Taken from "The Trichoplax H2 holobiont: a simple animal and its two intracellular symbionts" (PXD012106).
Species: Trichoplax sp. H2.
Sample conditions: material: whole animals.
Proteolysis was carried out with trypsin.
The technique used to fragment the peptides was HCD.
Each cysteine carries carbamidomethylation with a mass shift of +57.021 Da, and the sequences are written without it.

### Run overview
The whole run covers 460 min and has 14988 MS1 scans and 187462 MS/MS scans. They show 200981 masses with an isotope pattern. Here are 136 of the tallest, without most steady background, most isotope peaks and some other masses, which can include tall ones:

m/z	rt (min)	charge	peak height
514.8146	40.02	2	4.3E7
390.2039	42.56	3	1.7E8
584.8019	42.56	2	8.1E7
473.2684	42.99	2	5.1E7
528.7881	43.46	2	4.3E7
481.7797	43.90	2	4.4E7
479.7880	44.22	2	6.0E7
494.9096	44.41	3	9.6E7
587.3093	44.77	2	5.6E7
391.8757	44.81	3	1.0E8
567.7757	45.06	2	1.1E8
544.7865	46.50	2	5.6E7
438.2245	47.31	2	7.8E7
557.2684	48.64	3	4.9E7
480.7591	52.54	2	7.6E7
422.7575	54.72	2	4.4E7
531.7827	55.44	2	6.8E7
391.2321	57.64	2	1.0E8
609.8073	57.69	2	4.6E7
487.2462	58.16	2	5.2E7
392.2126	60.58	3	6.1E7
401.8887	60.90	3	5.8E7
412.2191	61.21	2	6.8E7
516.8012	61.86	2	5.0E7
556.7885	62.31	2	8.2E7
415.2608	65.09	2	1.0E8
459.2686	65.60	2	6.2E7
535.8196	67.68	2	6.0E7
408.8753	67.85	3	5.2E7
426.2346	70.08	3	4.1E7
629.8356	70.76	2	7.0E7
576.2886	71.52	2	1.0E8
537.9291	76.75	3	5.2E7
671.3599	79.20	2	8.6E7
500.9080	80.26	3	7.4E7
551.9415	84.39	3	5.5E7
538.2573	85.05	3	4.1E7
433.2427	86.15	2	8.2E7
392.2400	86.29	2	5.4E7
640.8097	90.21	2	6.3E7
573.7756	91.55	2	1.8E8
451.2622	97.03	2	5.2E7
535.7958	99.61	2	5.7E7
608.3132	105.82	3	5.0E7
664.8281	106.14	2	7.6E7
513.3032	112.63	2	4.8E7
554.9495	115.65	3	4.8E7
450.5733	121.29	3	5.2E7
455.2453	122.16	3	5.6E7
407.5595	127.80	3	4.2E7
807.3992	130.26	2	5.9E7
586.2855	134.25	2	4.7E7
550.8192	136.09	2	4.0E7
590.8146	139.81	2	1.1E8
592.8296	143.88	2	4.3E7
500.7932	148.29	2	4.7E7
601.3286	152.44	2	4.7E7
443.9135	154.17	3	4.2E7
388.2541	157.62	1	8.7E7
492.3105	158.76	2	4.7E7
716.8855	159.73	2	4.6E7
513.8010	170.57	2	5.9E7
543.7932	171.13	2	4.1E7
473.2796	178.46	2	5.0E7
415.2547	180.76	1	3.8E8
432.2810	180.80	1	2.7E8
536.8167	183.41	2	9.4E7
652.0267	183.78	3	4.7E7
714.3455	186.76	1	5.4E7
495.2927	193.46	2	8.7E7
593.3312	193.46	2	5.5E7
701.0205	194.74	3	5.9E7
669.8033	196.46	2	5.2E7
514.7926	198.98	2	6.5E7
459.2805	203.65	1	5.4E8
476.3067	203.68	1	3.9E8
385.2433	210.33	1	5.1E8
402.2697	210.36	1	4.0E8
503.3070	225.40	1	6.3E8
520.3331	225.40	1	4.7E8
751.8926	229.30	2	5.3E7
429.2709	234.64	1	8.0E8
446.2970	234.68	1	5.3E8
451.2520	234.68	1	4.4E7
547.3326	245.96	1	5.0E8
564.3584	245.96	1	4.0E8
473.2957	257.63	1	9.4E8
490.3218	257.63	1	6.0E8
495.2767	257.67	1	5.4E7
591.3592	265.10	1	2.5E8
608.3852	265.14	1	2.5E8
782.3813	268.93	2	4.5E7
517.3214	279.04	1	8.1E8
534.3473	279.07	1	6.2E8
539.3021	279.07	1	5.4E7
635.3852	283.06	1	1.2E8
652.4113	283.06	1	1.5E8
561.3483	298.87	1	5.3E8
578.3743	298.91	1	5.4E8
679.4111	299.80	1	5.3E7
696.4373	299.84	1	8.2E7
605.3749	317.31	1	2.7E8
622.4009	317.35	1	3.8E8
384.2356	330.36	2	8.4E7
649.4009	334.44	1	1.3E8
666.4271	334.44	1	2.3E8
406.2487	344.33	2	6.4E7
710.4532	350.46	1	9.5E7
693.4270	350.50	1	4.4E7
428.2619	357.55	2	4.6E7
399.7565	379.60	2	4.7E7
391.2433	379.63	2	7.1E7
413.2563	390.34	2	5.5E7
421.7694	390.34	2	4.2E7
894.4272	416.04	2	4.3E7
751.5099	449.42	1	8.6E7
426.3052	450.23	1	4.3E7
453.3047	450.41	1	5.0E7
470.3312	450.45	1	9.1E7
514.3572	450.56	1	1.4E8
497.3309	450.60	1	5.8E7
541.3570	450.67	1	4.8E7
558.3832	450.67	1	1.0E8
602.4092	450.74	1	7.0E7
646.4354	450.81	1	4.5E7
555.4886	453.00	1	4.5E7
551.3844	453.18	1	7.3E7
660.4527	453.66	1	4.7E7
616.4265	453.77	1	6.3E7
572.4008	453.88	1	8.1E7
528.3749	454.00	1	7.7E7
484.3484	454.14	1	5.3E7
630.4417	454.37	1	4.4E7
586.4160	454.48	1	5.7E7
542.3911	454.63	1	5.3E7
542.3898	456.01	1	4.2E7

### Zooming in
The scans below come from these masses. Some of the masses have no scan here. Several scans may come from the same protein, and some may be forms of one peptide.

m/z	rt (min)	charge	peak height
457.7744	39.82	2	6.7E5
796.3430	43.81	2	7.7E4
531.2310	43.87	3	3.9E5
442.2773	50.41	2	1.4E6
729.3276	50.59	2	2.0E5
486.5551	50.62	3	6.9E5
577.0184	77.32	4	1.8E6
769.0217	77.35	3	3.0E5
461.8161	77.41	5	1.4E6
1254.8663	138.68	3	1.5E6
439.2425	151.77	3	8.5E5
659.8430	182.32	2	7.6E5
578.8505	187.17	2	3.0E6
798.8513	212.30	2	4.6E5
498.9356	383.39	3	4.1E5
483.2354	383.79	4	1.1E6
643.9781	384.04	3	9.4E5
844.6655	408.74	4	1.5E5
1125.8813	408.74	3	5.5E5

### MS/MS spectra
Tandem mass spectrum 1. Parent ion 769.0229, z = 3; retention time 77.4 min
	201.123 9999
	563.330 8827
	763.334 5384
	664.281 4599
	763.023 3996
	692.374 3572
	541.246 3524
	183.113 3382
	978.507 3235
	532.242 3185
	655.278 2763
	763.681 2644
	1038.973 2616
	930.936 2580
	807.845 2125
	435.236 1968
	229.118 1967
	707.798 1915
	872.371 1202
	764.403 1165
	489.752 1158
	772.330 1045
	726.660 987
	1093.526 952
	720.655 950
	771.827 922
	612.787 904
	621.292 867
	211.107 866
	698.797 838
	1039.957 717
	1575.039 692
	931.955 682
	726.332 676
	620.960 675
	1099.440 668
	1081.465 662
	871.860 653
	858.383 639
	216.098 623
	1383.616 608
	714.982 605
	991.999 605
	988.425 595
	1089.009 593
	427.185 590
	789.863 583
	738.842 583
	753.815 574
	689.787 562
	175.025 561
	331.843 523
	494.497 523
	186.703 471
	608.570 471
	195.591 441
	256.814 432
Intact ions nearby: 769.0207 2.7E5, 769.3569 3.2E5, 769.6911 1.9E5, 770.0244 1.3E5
Matched peaks:
m/z 563.330: y4
m/z 692.374: y5 +E
m/z 978.507: y8 +SQA
m/z 489.752: y8++
m/z 1093.526: y9 +D
m/z 612.787: y10++ +M
m/z 930.936: y15++
m/z 1038.973: y17++ +TD
m/z 229.118: b2 +EV
m/z 541.246: b9++
m/z 664.281: b11++ +MD
m/z 707.798: b12++ +S
m/z 771.827: b13++ +Q
m/z 871.860: b15++ +AE
m/z 211.107: b2-H2O
m/z 427.185: b4-H2O
m/z 532.242: b9-H2O++
m/z 655.278: b11-H2O++
m/z 698.797: b12-H2O++
m/z 201.123: a2
m/z 763.023: precursor-H2O+++
m/z 216.098: int SQ
m/z 772.330: b13++ iso1
Assignment: EVTDIRDHDMDSQAEPYRK
Assignment confidence: 0.99
Next best: none found

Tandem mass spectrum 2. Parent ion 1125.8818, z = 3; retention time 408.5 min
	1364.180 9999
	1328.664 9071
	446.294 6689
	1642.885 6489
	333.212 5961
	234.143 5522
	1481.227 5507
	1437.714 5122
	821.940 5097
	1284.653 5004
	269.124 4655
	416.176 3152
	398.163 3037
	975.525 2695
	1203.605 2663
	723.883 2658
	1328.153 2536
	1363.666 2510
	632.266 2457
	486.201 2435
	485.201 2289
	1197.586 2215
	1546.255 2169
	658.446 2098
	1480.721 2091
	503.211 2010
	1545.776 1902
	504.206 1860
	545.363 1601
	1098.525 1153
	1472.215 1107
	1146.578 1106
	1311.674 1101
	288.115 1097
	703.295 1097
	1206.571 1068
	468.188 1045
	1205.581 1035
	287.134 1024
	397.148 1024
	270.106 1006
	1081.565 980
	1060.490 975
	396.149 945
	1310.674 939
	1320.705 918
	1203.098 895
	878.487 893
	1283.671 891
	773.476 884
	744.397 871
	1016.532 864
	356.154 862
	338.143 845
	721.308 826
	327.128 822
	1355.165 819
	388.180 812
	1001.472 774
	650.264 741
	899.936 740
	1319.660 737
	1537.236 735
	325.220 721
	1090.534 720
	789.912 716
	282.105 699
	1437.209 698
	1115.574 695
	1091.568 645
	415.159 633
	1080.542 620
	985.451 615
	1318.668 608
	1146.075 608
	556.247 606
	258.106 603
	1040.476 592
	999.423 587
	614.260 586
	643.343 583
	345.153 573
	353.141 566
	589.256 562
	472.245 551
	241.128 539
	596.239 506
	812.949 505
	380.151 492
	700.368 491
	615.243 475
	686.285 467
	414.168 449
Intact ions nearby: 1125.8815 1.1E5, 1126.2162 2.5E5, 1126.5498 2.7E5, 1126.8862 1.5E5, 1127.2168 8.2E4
Matched peaks:
m/z 234.143: y2 +SK
m/z 333.212: y3 +V
m/z 446.294: y4 +I
m/z 545.363: y5 +V
m/z 658.446: y6 +L
m/z 773.476: y7 +D
m/z 975.525: y9 +SD
m/z 1205.581: y11 +DD
m/z 1318.668: y12 +L
m/z 723.883: y13++ +K
m/z 1642.885: y15 +PV
m/z 821.940: y15++
m/z 878.487: y16++ +L
m/z 1146.075: y20++
m/z 1203.098: y21++ +N
m/z 1284.653: y22++ +Y
m/z 1328.153: y23++ +S
m/z 1363.666: y24++ +A
m/z 1437.209: y25++ +F
m/z 1480.721: y26++ +S
m/z 287.134: b4
m/z 416.176: b5 +E
m/z 503.211: b6 +S
m/z 650.264: b7 +F
m/z 721.308: b8 +A
m/z 812.949: y15-H2O++
m/z 1319.660: y23-NH3++
m/z 1355.165: y24-NH3++
m/z 1472.215: y26-NH3++
m/z 269.124: b4-H2O
m/z 398.163: b5-H2O
m/z 485.201: b6-H2O
m/z 632.266: b7-H2O
m/z 703.295: b8-H2O
m/z 388.180: a5
m/z 258.106: int EQ
m/z 270.106: int SAE-H2O
m/z 288.115: int SAE
m/z 325.220: int PVK
m/z 1146.578: y20++ iso1
m/z 1481.227: y26++ iso1
Assignment: GASAESFASYNMEQFLPVKLDDSDDLVIVSK
Assignment confidence: 0.99
Next best: none found

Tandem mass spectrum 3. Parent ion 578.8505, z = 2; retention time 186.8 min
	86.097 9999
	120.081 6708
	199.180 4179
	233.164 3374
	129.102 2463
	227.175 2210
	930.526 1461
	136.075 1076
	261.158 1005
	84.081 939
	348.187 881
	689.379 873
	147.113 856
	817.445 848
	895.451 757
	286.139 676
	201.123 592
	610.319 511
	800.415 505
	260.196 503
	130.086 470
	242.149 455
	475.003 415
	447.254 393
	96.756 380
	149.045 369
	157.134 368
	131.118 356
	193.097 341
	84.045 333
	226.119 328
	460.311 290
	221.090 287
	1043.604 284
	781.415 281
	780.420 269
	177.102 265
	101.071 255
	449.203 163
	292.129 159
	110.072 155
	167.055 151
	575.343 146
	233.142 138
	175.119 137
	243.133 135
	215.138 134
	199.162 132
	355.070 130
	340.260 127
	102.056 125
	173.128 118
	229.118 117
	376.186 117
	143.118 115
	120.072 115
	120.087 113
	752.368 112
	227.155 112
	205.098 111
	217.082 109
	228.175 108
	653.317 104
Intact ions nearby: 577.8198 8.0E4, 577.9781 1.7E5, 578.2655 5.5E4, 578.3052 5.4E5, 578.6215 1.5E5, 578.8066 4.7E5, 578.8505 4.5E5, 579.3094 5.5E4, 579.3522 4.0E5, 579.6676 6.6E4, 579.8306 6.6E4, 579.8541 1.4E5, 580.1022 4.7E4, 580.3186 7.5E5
Matched peaks:
m/z 147.113: y1 +K
m/z 260.196: y2 +L
m/z 460.311: y4 +SI
m/z 575.343: y5 +D
m/z 689.379: y6 +N
m/z 817.445: y7 +Q
m/z 930.526: y8 +L
m/z 1043.604: y9 +L
m/z 227.175: b2 +IL
m/z 340.260: b3 +L
m/z 129.102: y1-H2O
m/z 130.086: y1-NH3
m/z 800.415: y7-NH3
m/z 199.180: a2
m/z 173.128: int SI-CO
m/z 201.123: int SI
m/z 242.149: int LQ
m/z 84.045: Imm-Q-NH3
m/z 84.081: Imm-K-NH3
m/z 86.097: Imm-L/I
m/z 101.071: Imm-Q
Assignment: ILLQNDSILK
Assignment confidence: 0.99
Next best: none found
Probable second peptide in the scan: FLDGIYVSNK [z=2] - b2 261.158, y3 348.187, b3 376.186, y4 447.254, y5 610.319, y7 780.420, b8 895.451

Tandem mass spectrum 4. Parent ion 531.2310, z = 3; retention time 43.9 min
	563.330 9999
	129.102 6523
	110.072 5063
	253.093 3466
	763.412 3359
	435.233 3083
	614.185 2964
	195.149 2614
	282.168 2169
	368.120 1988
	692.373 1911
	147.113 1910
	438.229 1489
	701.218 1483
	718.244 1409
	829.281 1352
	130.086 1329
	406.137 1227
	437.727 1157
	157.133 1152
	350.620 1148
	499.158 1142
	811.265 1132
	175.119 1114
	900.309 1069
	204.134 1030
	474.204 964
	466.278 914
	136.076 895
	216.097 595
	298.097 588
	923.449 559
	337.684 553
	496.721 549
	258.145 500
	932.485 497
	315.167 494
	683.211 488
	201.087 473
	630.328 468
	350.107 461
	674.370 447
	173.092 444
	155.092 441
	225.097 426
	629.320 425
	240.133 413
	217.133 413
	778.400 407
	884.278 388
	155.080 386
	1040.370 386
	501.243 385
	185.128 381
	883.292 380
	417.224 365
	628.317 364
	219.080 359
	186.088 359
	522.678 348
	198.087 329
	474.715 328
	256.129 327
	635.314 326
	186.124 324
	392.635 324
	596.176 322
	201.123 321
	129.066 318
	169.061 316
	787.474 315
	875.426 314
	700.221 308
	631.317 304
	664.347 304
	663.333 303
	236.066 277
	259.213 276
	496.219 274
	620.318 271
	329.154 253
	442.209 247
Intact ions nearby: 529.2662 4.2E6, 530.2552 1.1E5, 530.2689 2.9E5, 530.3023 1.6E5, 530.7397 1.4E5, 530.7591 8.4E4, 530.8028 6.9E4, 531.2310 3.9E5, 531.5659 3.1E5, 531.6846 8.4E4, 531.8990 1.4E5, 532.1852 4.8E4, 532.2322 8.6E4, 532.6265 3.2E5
Matched peaks:
m/z 147.113: y1 +K
m/z 466.278: y3 +YR
m/z 563.330: y4 +P
m/z 282.168: y4++
m/z 692.373: y5 +E
m/z 763.412: y6 +A
m/z 253.093: b2 +DH
m/z 368.120: b3 +D
m/z 499.158: b4 +M
m/z 614.185: b5 +D
m/z 701.218: b6 +S
m/z 829.281: b7 +Q
m/z 900.309: b8 +A
m/z 129.102: y1-H2O
m/z 130.086: y1-NH3
m/z 674.370: y5-H2O
m/z 337.684: y5-H2O++
m/z 437.727: y7-NH3++
m/z 350.107: b3-H2O
m/z 596.176: b5-H2O
m/z 683.211: b6-H2O
m/z 811.265: b7-H2O
m/z 406.137: b7-H2O++
m/z 883.292: b8-NH3
m/z 225.097: a2
m/z 173.092: int AE-CO
m/z 198.087: int SQ-H2O
m/z 201.087: int AE
m/z 216.097: int SQ
m/z 417.224: int PYR
m/z 110.072: Imm-H
m/z 136.076: Imm-Y
Assignment: DHDMDSQAEPYRK
Assignment confidence: 0.99
Next best: none found

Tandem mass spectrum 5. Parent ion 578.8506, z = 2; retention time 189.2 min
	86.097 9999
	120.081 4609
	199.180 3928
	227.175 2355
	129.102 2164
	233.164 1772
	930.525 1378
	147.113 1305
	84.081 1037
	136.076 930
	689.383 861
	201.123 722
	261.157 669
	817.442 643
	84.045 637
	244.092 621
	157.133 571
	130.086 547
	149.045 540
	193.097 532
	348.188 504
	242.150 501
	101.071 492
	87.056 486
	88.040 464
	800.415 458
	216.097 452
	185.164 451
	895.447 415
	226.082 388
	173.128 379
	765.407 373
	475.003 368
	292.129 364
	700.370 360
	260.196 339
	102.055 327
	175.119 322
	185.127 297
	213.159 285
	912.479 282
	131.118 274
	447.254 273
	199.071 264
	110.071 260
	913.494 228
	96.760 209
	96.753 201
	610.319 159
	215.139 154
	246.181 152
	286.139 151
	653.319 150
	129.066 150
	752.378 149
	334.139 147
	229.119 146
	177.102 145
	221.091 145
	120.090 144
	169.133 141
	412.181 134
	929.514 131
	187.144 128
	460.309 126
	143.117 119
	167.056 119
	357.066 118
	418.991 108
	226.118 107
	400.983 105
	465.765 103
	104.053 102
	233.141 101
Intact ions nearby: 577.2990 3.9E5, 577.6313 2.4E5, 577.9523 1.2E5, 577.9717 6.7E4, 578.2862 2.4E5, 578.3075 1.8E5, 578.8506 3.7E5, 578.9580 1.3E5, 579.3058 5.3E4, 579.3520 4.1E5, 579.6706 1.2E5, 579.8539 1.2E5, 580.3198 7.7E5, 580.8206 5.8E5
Same precursor as scan 3, but 2 min later. Recurring here: that scan's b2, y1, y2, y4, y6, y7 and y8.
Matched peaks:
m/z 147.113: y1 +K
m/z 260.196: y2 +L
m/z 460.309: y4 +SI
m/z 689.383: y6 +ND
m/z 817.442: y7 +Q
m/z 930.525: y8 +L
m/z 465.765: y8++
m/z 227.175: b2 +IL
m/z 129.102: y1-H2O
m/z 130.086: y1-NH3
m/z 800.415: y7-NH3
m/z 913.494: y8-NH3
m/z 199.180: a2
m/z 173.128: int SI-CO
m/z 201.123: int SI
m/z 242.150: int LQ
m/z 84.045: Imm-Q-NH3
m/z 84.081: Imm-K-NH3
m/z 86.097: Imm-L/I
m/z 87.056: Imm-N
m/z 88.040: Imm-D
m/z 101.071: Imm-Q
Assignment: ILLQNDSILK
Assignment confidence: 0.99
Next best: none found

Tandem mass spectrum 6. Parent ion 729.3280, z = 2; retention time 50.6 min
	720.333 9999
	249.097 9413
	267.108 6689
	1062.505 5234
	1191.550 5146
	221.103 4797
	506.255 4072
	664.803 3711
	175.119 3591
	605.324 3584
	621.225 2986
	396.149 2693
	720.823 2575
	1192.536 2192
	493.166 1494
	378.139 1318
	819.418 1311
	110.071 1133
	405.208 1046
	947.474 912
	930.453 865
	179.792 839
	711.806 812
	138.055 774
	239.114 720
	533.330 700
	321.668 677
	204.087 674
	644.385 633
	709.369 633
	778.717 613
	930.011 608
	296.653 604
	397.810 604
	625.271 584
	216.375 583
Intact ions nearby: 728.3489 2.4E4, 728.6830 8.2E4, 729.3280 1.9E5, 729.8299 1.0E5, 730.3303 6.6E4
Matched peaks:
m/z 175.119: y1 +R
m/z 405.208: y3 +TE
m/z 506.255: y4 +T
m/z 605.324: y5 +V
m/z 819.418: y7 +VD
m/z 947.474: y8 +Q
m/z 1062.505: y9 +D
m/z 1191.550: y10 +E
m/z 664.803: y11++ +H
m/z 267.108: b2 +EH
m/z 396.149: b3 +E
m/z 930.453: y8-NH3
m/z 249.097: b2-H2O
m/z 378.139: b3-H2O
m/z 493.166: b4-H2O
m/z 621.225: b5-H2O
m/z 239.114: a2
m/z 110.071: Imm-H
Assignment: EHEDQVDVTTER
Assignment confidence: 0.99
Next best: none found

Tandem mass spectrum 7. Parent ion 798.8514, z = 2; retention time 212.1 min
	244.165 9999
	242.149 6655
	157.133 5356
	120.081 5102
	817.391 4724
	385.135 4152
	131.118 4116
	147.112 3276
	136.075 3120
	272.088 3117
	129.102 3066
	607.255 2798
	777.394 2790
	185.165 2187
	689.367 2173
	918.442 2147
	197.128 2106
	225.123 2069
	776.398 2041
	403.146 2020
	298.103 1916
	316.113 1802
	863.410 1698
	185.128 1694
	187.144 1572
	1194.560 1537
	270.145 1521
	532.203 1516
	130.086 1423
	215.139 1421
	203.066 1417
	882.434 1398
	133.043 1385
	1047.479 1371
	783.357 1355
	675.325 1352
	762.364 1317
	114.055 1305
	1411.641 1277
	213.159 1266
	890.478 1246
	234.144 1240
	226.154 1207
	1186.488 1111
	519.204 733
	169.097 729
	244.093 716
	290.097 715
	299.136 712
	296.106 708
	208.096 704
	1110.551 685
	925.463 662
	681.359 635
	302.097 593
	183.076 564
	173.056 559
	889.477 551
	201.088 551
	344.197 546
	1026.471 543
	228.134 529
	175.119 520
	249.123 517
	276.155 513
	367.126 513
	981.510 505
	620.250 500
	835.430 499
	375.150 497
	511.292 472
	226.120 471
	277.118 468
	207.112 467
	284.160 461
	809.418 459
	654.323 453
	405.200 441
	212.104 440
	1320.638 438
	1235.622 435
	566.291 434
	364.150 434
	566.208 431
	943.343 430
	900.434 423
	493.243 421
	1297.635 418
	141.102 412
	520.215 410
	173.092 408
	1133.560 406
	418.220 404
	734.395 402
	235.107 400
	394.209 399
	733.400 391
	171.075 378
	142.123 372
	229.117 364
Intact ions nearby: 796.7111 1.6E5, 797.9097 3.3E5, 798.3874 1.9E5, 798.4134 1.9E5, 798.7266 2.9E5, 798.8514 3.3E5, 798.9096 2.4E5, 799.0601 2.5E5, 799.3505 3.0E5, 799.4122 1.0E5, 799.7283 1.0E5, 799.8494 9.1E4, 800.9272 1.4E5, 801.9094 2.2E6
Matched peaks:
m/z 147.112: y1 +K
m/z 276.155: y2 +E
m/z 405.200: y3 +E
m/z 607.255: y5 +SD
m/z 817.391: y7 +PI
m/z 918.442: y8 +T
m/z 1047.479: y9 +E
m/z 1194.560: y10 +F
m/z 114.055: b1 +[Acetyl]-A
m/z 201.088: b2 +S
m/z 316.113: b3 +D
m/z 403.146: b4 +S
m/z 129.102: y1-H2O
m/z 130.086: y1-NH3
m/z 900.434: y8-H2O
m/z 183.076: b2-H2O
m/z 298.103: b3-H2O
m/z 385.135: b4-H2O
m/z 532.203: b5-H2O
m/z 173.092: a2
m/z 375.150: a4
m/z 272.088: int SDS-H2O
m/z 290.097: int SDS
m/z 364.150: int SFE
m/z 120.081: Imm-F
Assignment: [Acetyl]-ASDSFETPISDEEK
Assignment confidence: 0.99
Next best: none found
Probable second peptide in the scan: ITFTNEISPVCVSK [z=2] - b2 215.139, y2 234.144, y4 493.243, y6 689.367, y7 776.398, y8 889.477

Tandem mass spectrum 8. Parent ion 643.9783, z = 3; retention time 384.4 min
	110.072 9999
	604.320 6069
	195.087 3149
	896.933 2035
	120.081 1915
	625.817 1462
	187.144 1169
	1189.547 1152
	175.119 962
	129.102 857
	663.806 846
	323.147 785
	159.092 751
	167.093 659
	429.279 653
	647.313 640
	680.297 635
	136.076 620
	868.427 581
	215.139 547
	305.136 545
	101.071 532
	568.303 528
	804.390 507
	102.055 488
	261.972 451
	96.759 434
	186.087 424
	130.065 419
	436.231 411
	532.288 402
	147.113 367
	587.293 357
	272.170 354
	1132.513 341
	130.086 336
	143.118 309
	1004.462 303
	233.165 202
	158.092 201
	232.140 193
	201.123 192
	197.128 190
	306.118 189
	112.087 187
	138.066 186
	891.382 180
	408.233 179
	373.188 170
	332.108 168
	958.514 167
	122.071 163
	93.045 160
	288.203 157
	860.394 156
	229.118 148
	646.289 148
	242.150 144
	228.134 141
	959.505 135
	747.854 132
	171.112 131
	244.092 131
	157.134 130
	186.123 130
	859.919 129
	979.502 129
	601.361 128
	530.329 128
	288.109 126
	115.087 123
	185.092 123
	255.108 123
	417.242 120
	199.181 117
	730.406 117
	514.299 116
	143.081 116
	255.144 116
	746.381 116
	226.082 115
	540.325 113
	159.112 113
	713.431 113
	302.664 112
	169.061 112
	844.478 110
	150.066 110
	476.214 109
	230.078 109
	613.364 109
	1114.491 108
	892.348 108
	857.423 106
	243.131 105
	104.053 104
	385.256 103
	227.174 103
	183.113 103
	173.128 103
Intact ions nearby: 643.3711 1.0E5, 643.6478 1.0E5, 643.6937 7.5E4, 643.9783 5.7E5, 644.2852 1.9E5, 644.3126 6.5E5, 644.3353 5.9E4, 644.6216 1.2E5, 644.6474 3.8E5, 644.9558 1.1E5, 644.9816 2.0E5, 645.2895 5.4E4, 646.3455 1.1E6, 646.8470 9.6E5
Matched peaks:
m/z 175.119: y1 +R
m/z 232.140: y2 +G
m/z 604.320: y5 +PFQ
m/z 302.664: y5++
m/z 979.502: y8 +FID
m/z 568.303: y9++ +R
m/z 625.817: y10++ +D
m/z 747.854: y12++ +ED
m/z 804.390: y13++ +I
m/z 868.427: y14++ +Q
m/z 896.933: y15++ +G
m/z 195.087: b2 +HG
m/z 323.147: b3 +Q
m/z 436.231: b4 +I
m/z 680.297: b6 +ED
m/z 476.214: b8++ +DR
m/z 663.806: b11++ +FID
m/z 158.092: y1-NH3
m/z 587.293: y5-NH3
m/z 859.919: y14-NH3++
m/z 305.136: b3-H2O
m/z 306.118: b3-NH3
m/z 167.093: a2
m/z 408.233: a4
m/z 186.087: int GQ
m/z 201.123: int ID-CO
m/z 229.118: int ID
m/z 242.150: int QI
m/z 373.188: int PFQ
m/z 532.288: int DRFI
m/z 101.071: Imm-Q
m/z 102.055: Imm-E
m/z 110.072: Imm-H
m/z 112.087: Imm-R-NH3
m/z 120.081: Imm-F
Assignment: HGQIEDDRFIDPFQGR
Assignment confidence: 0.99
Next best: none found

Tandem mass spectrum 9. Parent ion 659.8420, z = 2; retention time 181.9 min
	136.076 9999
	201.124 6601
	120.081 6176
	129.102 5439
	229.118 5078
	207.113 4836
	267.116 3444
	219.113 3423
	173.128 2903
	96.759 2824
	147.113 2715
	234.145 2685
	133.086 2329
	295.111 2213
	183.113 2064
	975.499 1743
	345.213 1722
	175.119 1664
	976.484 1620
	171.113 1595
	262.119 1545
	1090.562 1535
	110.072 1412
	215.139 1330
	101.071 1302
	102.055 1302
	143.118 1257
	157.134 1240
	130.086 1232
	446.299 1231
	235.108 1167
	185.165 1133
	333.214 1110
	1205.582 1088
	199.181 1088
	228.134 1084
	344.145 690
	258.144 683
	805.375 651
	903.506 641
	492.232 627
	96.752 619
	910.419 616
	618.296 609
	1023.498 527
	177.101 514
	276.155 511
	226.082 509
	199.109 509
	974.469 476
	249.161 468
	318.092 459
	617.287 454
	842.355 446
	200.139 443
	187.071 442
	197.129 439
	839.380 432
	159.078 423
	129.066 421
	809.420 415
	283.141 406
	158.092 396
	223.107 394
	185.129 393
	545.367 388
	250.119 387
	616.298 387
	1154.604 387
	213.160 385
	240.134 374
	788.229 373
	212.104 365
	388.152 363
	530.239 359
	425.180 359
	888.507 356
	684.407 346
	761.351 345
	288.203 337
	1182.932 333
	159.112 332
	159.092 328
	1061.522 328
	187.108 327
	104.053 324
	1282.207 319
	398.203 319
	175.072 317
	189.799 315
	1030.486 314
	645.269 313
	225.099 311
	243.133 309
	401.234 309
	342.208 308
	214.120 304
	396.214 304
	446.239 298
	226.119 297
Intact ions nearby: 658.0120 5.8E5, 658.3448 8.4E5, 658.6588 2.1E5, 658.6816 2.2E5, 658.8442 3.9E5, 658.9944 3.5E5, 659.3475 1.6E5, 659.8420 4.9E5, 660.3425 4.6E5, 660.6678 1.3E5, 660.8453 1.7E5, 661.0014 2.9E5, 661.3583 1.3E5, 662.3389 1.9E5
Relative to scan 2, this peptide measures about 2056.95 Da lighter. The peaks in common include that scan's y2, y3, y4, y5 and y11.
Matched peaks:
m/z 147.113: y1 +K
m/z 234.145: y2 +S
m/z 333.214: y3 +V
m/z 446.299: y4 +I
m/z 545.367: y5 +V
m/z 888.507: y8 +DDL
m/z 1090.562: y10 +DS
m/z 1205.582: y11 +D
m/z 229.118: b2 +LD
m/z 344.145: b3 +D
m/z 129.102: y1-H2O
m/z 130.086: y1-NH3
m/z 201.124: a2
m/z 318.092: int DDS
Assignment: LDDSDDLVIVSK
Assignment confidence: 0.99
Next best: none found

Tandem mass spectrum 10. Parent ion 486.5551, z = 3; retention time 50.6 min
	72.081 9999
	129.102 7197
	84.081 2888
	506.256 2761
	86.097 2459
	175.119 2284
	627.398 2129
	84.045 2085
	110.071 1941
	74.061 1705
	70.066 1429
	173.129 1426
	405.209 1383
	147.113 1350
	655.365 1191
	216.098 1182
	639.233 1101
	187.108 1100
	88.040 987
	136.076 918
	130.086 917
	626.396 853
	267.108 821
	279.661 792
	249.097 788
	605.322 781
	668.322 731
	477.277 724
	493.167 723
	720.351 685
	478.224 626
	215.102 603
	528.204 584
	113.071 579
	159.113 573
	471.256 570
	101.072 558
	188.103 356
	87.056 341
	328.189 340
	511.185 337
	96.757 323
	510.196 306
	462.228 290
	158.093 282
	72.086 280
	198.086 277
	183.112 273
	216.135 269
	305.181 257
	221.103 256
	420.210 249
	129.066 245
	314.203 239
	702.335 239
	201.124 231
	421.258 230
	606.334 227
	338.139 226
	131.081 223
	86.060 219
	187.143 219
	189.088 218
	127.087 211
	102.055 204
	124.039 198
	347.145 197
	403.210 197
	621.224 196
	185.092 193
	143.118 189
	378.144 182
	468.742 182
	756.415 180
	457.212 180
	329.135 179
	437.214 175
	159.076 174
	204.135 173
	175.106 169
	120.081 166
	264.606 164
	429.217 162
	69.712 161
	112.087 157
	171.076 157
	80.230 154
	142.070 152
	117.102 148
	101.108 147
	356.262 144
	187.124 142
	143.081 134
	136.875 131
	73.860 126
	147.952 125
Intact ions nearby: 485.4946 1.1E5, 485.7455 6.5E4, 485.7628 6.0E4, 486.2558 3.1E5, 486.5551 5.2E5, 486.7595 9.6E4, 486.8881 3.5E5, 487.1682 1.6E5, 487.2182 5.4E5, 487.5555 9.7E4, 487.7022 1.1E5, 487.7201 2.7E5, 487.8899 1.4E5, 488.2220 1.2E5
Same neutral mass as scan 6, in a different charge state and at about the same time. Shared peaks include that scan's b2, y1, y3, y4 and y5.
Matched peaks:
m/z 175.119: y1 +R
m/z 405.209: y3 +TE
m/z 506.256: y4 +T
m/z 605.322: y5 +V
m/z 720.351: y6 +D
m/z 267.108: b2 +EH
m/z 511.185: b4 +ED
m/z 639.233: b5 +Q
m/z 158.093: y1-NH3
m/z 702.335: y6-H2O
m/z 249.097: b2-H2O
m/z 378.144: b3-H2O
m/z 493.167: b4-H2O
m/z 621.224: b5-H2O
m/z 102.055: a1
m/z 510.196: int HEDQ
m/z 72.081: Imm-V
m/z 74.061: Imm-T
m/z 84.045: Imm-E-H2O
m/z 88.040: Imm-D
m/z 101.072: Imm-Q
m/z 110.071: Imm-H
m/z 112.087: Imm-R-NH3
Assignment: EHEDQVDVTTER
Assignment confidence: 0.99
Next best: none found

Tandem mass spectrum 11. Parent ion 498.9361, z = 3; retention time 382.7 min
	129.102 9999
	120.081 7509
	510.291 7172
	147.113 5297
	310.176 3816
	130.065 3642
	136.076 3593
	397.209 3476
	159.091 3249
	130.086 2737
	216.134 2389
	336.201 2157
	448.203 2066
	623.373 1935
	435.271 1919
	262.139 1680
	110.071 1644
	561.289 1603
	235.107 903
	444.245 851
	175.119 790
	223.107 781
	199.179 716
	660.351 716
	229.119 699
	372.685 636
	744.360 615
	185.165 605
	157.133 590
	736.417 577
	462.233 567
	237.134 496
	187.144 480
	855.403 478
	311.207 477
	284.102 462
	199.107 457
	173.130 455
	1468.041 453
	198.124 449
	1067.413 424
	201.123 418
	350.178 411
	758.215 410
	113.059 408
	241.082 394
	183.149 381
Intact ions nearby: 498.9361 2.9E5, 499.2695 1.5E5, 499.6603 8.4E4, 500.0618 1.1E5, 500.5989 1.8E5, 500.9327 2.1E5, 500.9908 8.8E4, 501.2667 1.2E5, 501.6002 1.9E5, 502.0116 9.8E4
Matched peaks:
m/z 147.113: y1 +K
m/z 310.176: y2 +Y
m/z 397.209: y3 +S
m/z 199.107: y3++
m/z 510.291: y4 +L
m/z 623.373: y5 +I
m/z 216.134: b2 +SK
m/z 444.245: b4 +LD
m/z 744.360: b6 +WN
m/z 372.685: b6++
m/z 129.102: y1-H2O
m/z 130.086: y1-NH3
m/z 198.124: b2-H2O
m/z 311.207: b3-H2O
m/z 855.403: b7-NH3
m/z 173.130: int LS-CO
m/z 201.123: int LS
m/z 229.119: int LD
m/z 136.076: Imm-Y
m/z 159.091: Imm-W
Assignment: SKLDWNQILSYK
Assignment confidence: 0.99
Next best: none found

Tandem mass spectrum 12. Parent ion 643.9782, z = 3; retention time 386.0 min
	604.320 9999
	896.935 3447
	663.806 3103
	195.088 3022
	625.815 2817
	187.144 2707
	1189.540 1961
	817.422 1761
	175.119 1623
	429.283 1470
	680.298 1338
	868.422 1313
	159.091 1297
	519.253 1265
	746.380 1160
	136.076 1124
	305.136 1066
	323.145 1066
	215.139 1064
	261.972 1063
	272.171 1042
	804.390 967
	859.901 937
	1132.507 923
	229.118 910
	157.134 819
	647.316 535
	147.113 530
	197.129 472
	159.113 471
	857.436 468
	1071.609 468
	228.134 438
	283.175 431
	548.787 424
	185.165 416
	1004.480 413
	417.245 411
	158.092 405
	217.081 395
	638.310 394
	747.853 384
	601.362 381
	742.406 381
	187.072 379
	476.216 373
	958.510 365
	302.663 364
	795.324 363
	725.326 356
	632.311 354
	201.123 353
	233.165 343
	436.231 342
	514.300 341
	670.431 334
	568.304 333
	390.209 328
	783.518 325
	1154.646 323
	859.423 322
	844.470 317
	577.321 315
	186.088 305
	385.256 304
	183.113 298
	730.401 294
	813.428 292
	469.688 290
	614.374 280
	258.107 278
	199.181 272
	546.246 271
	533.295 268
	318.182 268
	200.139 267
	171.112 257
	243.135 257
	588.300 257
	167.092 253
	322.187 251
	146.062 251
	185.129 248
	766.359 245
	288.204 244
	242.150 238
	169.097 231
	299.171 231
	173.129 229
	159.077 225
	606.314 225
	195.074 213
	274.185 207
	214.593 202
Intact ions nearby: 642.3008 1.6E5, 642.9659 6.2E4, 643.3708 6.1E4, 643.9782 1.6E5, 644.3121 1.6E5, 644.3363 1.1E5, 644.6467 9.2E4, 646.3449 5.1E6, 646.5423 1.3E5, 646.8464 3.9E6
Same precursor as scan 8, but 2 min later. The peaks in common include that scan's y5, y5++, y9++, y10++, y12++, y13++, y14++ and y15++.
Matched peaks:
m/z 175.119: y1 +R
m/z 604.320: y5
m/z 302.663: y5++
m/z 568.304: y9++
m/z 625.815: y10++ +D
m/z 747.853: y12++ +ED
m/z 804.390: y13++ +I
m/z 868.422: y14++ +Q
m/z 896.935: y15++ +G
m/z 195.088: b2 +HG
m/z 323.145: b3 +Q
m/z 436.231: b4 +I
m/z 680.298: b6 +ED
m/z 795.324: b7 +D
m/z 476.216: b8++ +R
m/z 663.806: b11++ +FID
m/z 158.092: y1-NH3
m/z 859.423: y14-H2O++
m/z 859.901: y14-NH3++
m/z 305.136: b3-H2O
m/z 167.092: a2
m/z 638.310: precursor-NH3+++
m/z 186.088: int GQ
m/z 201.123: int ID-CO
m/z 215.139: int IE-CO
m/z 229.118: int ID
m/z 242.150: int QI
m/z 243.135: int IE
m/z 299.171: int GQI
Assignment: HGQIEDDRFIDPFQGR
Assignment confidence: 0.99
Next best: none found

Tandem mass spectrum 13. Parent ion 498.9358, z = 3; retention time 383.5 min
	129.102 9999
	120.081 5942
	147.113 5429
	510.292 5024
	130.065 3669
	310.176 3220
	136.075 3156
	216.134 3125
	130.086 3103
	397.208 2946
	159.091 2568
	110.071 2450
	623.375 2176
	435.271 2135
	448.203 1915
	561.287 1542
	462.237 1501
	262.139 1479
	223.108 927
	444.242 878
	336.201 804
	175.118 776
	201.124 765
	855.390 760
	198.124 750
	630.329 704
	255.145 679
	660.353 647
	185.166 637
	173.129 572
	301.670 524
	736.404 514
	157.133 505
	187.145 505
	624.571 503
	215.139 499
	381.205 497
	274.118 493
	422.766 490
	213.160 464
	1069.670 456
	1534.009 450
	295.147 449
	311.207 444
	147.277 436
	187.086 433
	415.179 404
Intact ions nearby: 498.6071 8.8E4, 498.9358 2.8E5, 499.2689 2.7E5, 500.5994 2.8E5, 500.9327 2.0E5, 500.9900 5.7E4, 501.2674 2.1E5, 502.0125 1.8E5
Same precursor as scan 11. Recurring here: that scan's b2, b4, y1, y2, y3, y4 and y5.
Matched peaks:
m/z 147.113: y1 +K
m/z 310.176: y2 +Y
m/z 397.208: y3 +S
m/z 510.292: y4 +L
m/z 623.375: y5 +I
m/z 216.134: b2 +SK
m/z 444.242: b4 +LD
m/z 630.329: b5 +W
m/z 129.102: y1-H2O
m/z 130.086: y1-NH3
m/z 198.124: b2-H2O
m/z 311.207: b3-H2O
m/z 173.129: int LS-CO
m/z 201.124: int LS
m/z 136.075: Imm-Y
m/z 159.091: Imm-W
Assignment: SKLDWNQILSYK
Assignment confidence: 0.99
Next best: none found

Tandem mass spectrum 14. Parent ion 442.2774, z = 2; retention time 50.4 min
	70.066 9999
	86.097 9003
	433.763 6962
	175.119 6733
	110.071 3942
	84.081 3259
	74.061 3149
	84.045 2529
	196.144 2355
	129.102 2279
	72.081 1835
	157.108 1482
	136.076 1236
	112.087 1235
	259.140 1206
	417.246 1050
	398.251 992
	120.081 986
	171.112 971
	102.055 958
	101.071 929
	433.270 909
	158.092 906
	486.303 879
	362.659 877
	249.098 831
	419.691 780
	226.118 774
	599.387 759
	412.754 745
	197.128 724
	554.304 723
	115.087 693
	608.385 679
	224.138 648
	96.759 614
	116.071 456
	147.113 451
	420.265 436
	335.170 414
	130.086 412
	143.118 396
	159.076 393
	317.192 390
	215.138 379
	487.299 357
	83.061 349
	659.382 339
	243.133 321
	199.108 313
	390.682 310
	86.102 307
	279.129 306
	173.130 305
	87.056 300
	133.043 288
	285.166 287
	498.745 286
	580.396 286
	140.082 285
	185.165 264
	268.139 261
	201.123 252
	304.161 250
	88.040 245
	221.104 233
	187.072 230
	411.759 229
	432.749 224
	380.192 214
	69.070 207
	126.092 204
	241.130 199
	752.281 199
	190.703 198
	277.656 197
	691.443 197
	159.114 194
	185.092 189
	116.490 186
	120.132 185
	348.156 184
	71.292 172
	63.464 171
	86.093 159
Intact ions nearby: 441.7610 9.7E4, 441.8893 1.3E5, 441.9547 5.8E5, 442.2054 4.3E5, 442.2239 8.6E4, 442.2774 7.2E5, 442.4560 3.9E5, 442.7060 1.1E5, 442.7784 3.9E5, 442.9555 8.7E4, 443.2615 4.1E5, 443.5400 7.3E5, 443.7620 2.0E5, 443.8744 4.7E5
Matched peaks:
m/z 175.119: y1 +R
m/z 486.303: y4 +PIT
m/z 599.387: y5 +L
m/z 285.166: b2 +RQ
m/z 398.251: b3 +L
m/z 608.385: b5 +PI
m/z 157.108: y1-H2O
m/z 158.092: y1-NH3
m/z 259.140: y2-NH3
m/z 268.139: b2-NH3
m/z 580.396: a5
m/z 433.270: precursor-H2O++
m/z 433.763: precursor-NH3++
m/z 197.128: int IT-H2O
m/z 215.138: int IT
m/z 70.066: Imm-P
m/z 74.061: Imm-T
m/z 84.045: Imm-Q-NH3
m/z 86.097: Imm-L/I
m/z 101.071: Imm-Q
m/z 112.087: Imm-R-NH3
Assignment: RQLPITR
Assignment confidence: 0.95
Next best: none found

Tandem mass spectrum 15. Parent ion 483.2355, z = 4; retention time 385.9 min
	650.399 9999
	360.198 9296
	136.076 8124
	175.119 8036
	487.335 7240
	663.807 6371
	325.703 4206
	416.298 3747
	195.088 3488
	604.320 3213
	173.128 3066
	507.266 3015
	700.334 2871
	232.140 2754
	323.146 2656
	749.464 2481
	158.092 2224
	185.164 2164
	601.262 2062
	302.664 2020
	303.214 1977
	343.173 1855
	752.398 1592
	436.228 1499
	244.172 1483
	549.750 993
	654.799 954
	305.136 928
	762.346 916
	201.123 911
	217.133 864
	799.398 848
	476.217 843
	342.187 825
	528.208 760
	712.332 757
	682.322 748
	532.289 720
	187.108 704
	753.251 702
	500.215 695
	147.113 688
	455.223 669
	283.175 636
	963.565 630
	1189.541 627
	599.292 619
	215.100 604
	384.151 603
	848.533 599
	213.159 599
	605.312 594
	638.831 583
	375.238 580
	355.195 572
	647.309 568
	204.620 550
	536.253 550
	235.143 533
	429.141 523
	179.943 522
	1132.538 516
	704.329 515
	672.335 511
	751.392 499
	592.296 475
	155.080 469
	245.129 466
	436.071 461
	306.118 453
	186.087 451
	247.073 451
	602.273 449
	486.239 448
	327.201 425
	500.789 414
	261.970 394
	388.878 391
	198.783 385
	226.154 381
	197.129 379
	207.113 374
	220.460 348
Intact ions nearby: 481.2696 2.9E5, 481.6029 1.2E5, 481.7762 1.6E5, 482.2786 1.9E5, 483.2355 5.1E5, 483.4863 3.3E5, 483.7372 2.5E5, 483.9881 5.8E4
The same neutral mass as scan 12, in a different charge state and at about the same time. The peaks in common include that scan's b2, b3, b4, b8++, b11++, y1, y5 and y5++.
Matched peaks:
m/z 175.119: y1 +R
m/z 232.140: y2 +G
m/z 360.198: y3 +Q
m/z 507.266: y4 +F
m/z 604.320: y5 +P
m/z 302.664: y5++
m/z 195.088: b2 +HG
m/z 323.146: b3 +Q
m/z 436.228: b4 +I
m/z 476.217: b8++
m/z 549.750: b9++ +F
m/z 663.807: b11++ +ID
m/z 712.332: b12++ +P
m/z 158.092: y1-NH3
m/z 342.187: y3-H2O
m/z 343.173: y3-NH3
m/z 305.136: b3-H2O
m/z 306.118: b3-NH3
m/z 654.799: b11-H2O++
m/z 532.289: int DRFI
Assignment: HGQIEDDRFIDPFQGR
Assignment confidence: 0.99
Next best: none found

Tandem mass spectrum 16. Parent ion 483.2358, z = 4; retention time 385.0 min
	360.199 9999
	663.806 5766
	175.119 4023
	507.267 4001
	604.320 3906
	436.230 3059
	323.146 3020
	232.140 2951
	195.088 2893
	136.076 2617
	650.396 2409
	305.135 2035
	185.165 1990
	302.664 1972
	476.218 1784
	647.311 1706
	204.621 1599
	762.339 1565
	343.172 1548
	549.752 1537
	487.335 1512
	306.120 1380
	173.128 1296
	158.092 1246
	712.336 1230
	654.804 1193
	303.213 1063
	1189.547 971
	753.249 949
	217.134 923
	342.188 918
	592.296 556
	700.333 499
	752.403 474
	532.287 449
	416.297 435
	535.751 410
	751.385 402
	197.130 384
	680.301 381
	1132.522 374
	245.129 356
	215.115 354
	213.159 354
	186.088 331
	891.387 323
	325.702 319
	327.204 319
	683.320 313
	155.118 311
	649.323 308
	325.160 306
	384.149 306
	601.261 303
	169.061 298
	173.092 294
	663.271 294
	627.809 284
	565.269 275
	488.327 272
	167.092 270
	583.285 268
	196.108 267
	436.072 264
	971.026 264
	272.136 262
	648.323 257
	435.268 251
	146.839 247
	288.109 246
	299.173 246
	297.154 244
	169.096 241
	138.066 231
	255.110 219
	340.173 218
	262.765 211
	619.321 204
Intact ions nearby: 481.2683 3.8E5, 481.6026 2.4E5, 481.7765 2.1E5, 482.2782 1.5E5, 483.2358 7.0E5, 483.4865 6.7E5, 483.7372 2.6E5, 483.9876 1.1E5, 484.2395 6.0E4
Same neutral mass as scan 8, at another charge. Recurring here: that scan's b4, b6, b8++, b11++, y1, y2, y5 and y5++.
Matched peaks:
m/z 175.119: y1 +R
m/z 232.140: y2 +G
m/z 360.199: y3 +Q
m/z 507.267: y4 +F
m/z 604.320: y5 +P
m/z 302.664: y5++
m/z 195.088: b2 +HG
m/z 323.146: b3 +Q
m/z 436.230: b4 +I
m/z 565.269: b5 +E
m/z 680.301: b6 +D
m/z 476.218: b8++ +DR
m/z 549.752: b9++ +F
m/z 663.806: b11++ +ID
m/z 712.336: b12++ +P
m/z 158.092: y1-NH3
m/z 215.115: y2-NH3
m/z 342.188: y3-H2O
m/z 343.172: y3-NH3
m/z 305.135: b3-H2O
m/z 306.120: b3-NH3
m/z 663.271: b6-NH3
m/z 654.804: b11-H2O++
m/z 167.092: a2
m/z 186.088: int GQ
m/z 217.134: int PF-CO
m/z 245.129: int PF
m/z 272.136: int DR
m/z 299.173: int GQI
m/z 532.287: int DRFI
Assignment: HGQIEDDRFIDPFQGR
Assignment confidence: 0.99
Next best: none found

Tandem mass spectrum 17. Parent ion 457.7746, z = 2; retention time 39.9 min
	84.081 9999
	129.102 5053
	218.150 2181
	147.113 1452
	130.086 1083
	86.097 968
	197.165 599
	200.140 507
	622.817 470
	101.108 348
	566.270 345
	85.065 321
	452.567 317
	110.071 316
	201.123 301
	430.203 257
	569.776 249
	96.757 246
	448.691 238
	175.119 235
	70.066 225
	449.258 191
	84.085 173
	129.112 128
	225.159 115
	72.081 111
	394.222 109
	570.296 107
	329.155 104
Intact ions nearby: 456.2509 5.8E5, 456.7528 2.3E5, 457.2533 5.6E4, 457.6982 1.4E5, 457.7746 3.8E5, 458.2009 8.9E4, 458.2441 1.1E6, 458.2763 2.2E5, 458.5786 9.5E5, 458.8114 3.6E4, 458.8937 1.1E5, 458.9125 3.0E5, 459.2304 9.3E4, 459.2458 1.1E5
Matched peaks: none
Assignment: unknown

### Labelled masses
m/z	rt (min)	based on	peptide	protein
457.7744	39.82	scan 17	unlabelled	-
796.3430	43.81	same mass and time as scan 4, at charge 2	DHDMDSQAEPYRK	F-actin-capping protein subunit alpha (B3RV08)
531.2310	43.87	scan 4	DHDMDSQAEPYRK	F-actin-capping protein subunit alpha (B3RV08)
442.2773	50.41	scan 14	RQLPITR	F-actin-capping protein subunit alpha (B3RV08)
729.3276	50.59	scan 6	EHEDQVDVTTER	F-actin-capping protein subunit alpha (B3RV08)
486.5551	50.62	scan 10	EHEDQVDVTTER	F-actin-capping protein subunit alpha (B3RV08)
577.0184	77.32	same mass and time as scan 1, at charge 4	EVTDIRDHDMDSQAEPYRK	F-actin-capping protein subunit alpha (B3RV08)
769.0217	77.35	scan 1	EVTDIRDHDMDSQAEPYRK	F-actin-capping protein subunit alpha (B3RV08)
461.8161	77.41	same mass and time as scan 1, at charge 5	EVTDIRDHDMDSQAEPYRK	F-actin-capping protein subunit alpha (B3RV08)
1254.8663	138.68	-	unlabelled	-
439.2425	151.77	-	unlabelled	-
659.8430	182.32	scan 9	LDDSDDLVIVSK	F-actin-capping protein subunit alpha (B3RV08)
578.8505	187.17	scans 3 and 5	ILLQNDSILK	F-actin-capping protein subunit alpha (B3RV08)
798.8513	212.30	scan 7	[Acetyl]-ASDSFETPISDEEK	F-actin-capping protein subunit alpha (B3RV08)
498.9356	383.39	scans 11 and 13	SKLDWNQILSYK	F-actin-capping protein subunit alpha (B3RV08)
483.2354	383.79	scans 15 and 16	HGQIEDDRFIDPFQGR	F-actin-capping protein subunit alpha (B3RV08)
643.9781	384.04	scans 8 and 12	HGQIEDDRFIDPFQGR	F-actin-capping protein subunit alpha (B3RV08)
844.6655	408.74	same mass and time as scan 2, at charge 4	GASAESFASYNMEQFLPVKLDDSDDLVIVSK	F-actin-capping protein subunit alpha (B3RV08)
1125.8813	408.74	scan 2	GASAESFASYNMEQFLPVKLDDSDDLVIVSK	F-actin-capping protein subunit alpha (B3RV08)

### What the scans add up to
- Scans 1, 2, 3, 4, 5, 6, 7, 8, 9, 10, 11, 12, 13, 14, 15 and 16: 10 peptides of F-actin-capping protein subunit alpha (TRIADDRAFT_23547, B3RV08, Trichoplax adhaerens). These scans cover residues 2-15, 40-96, 106-124, 214-225 and 263-281 of its 289 residues.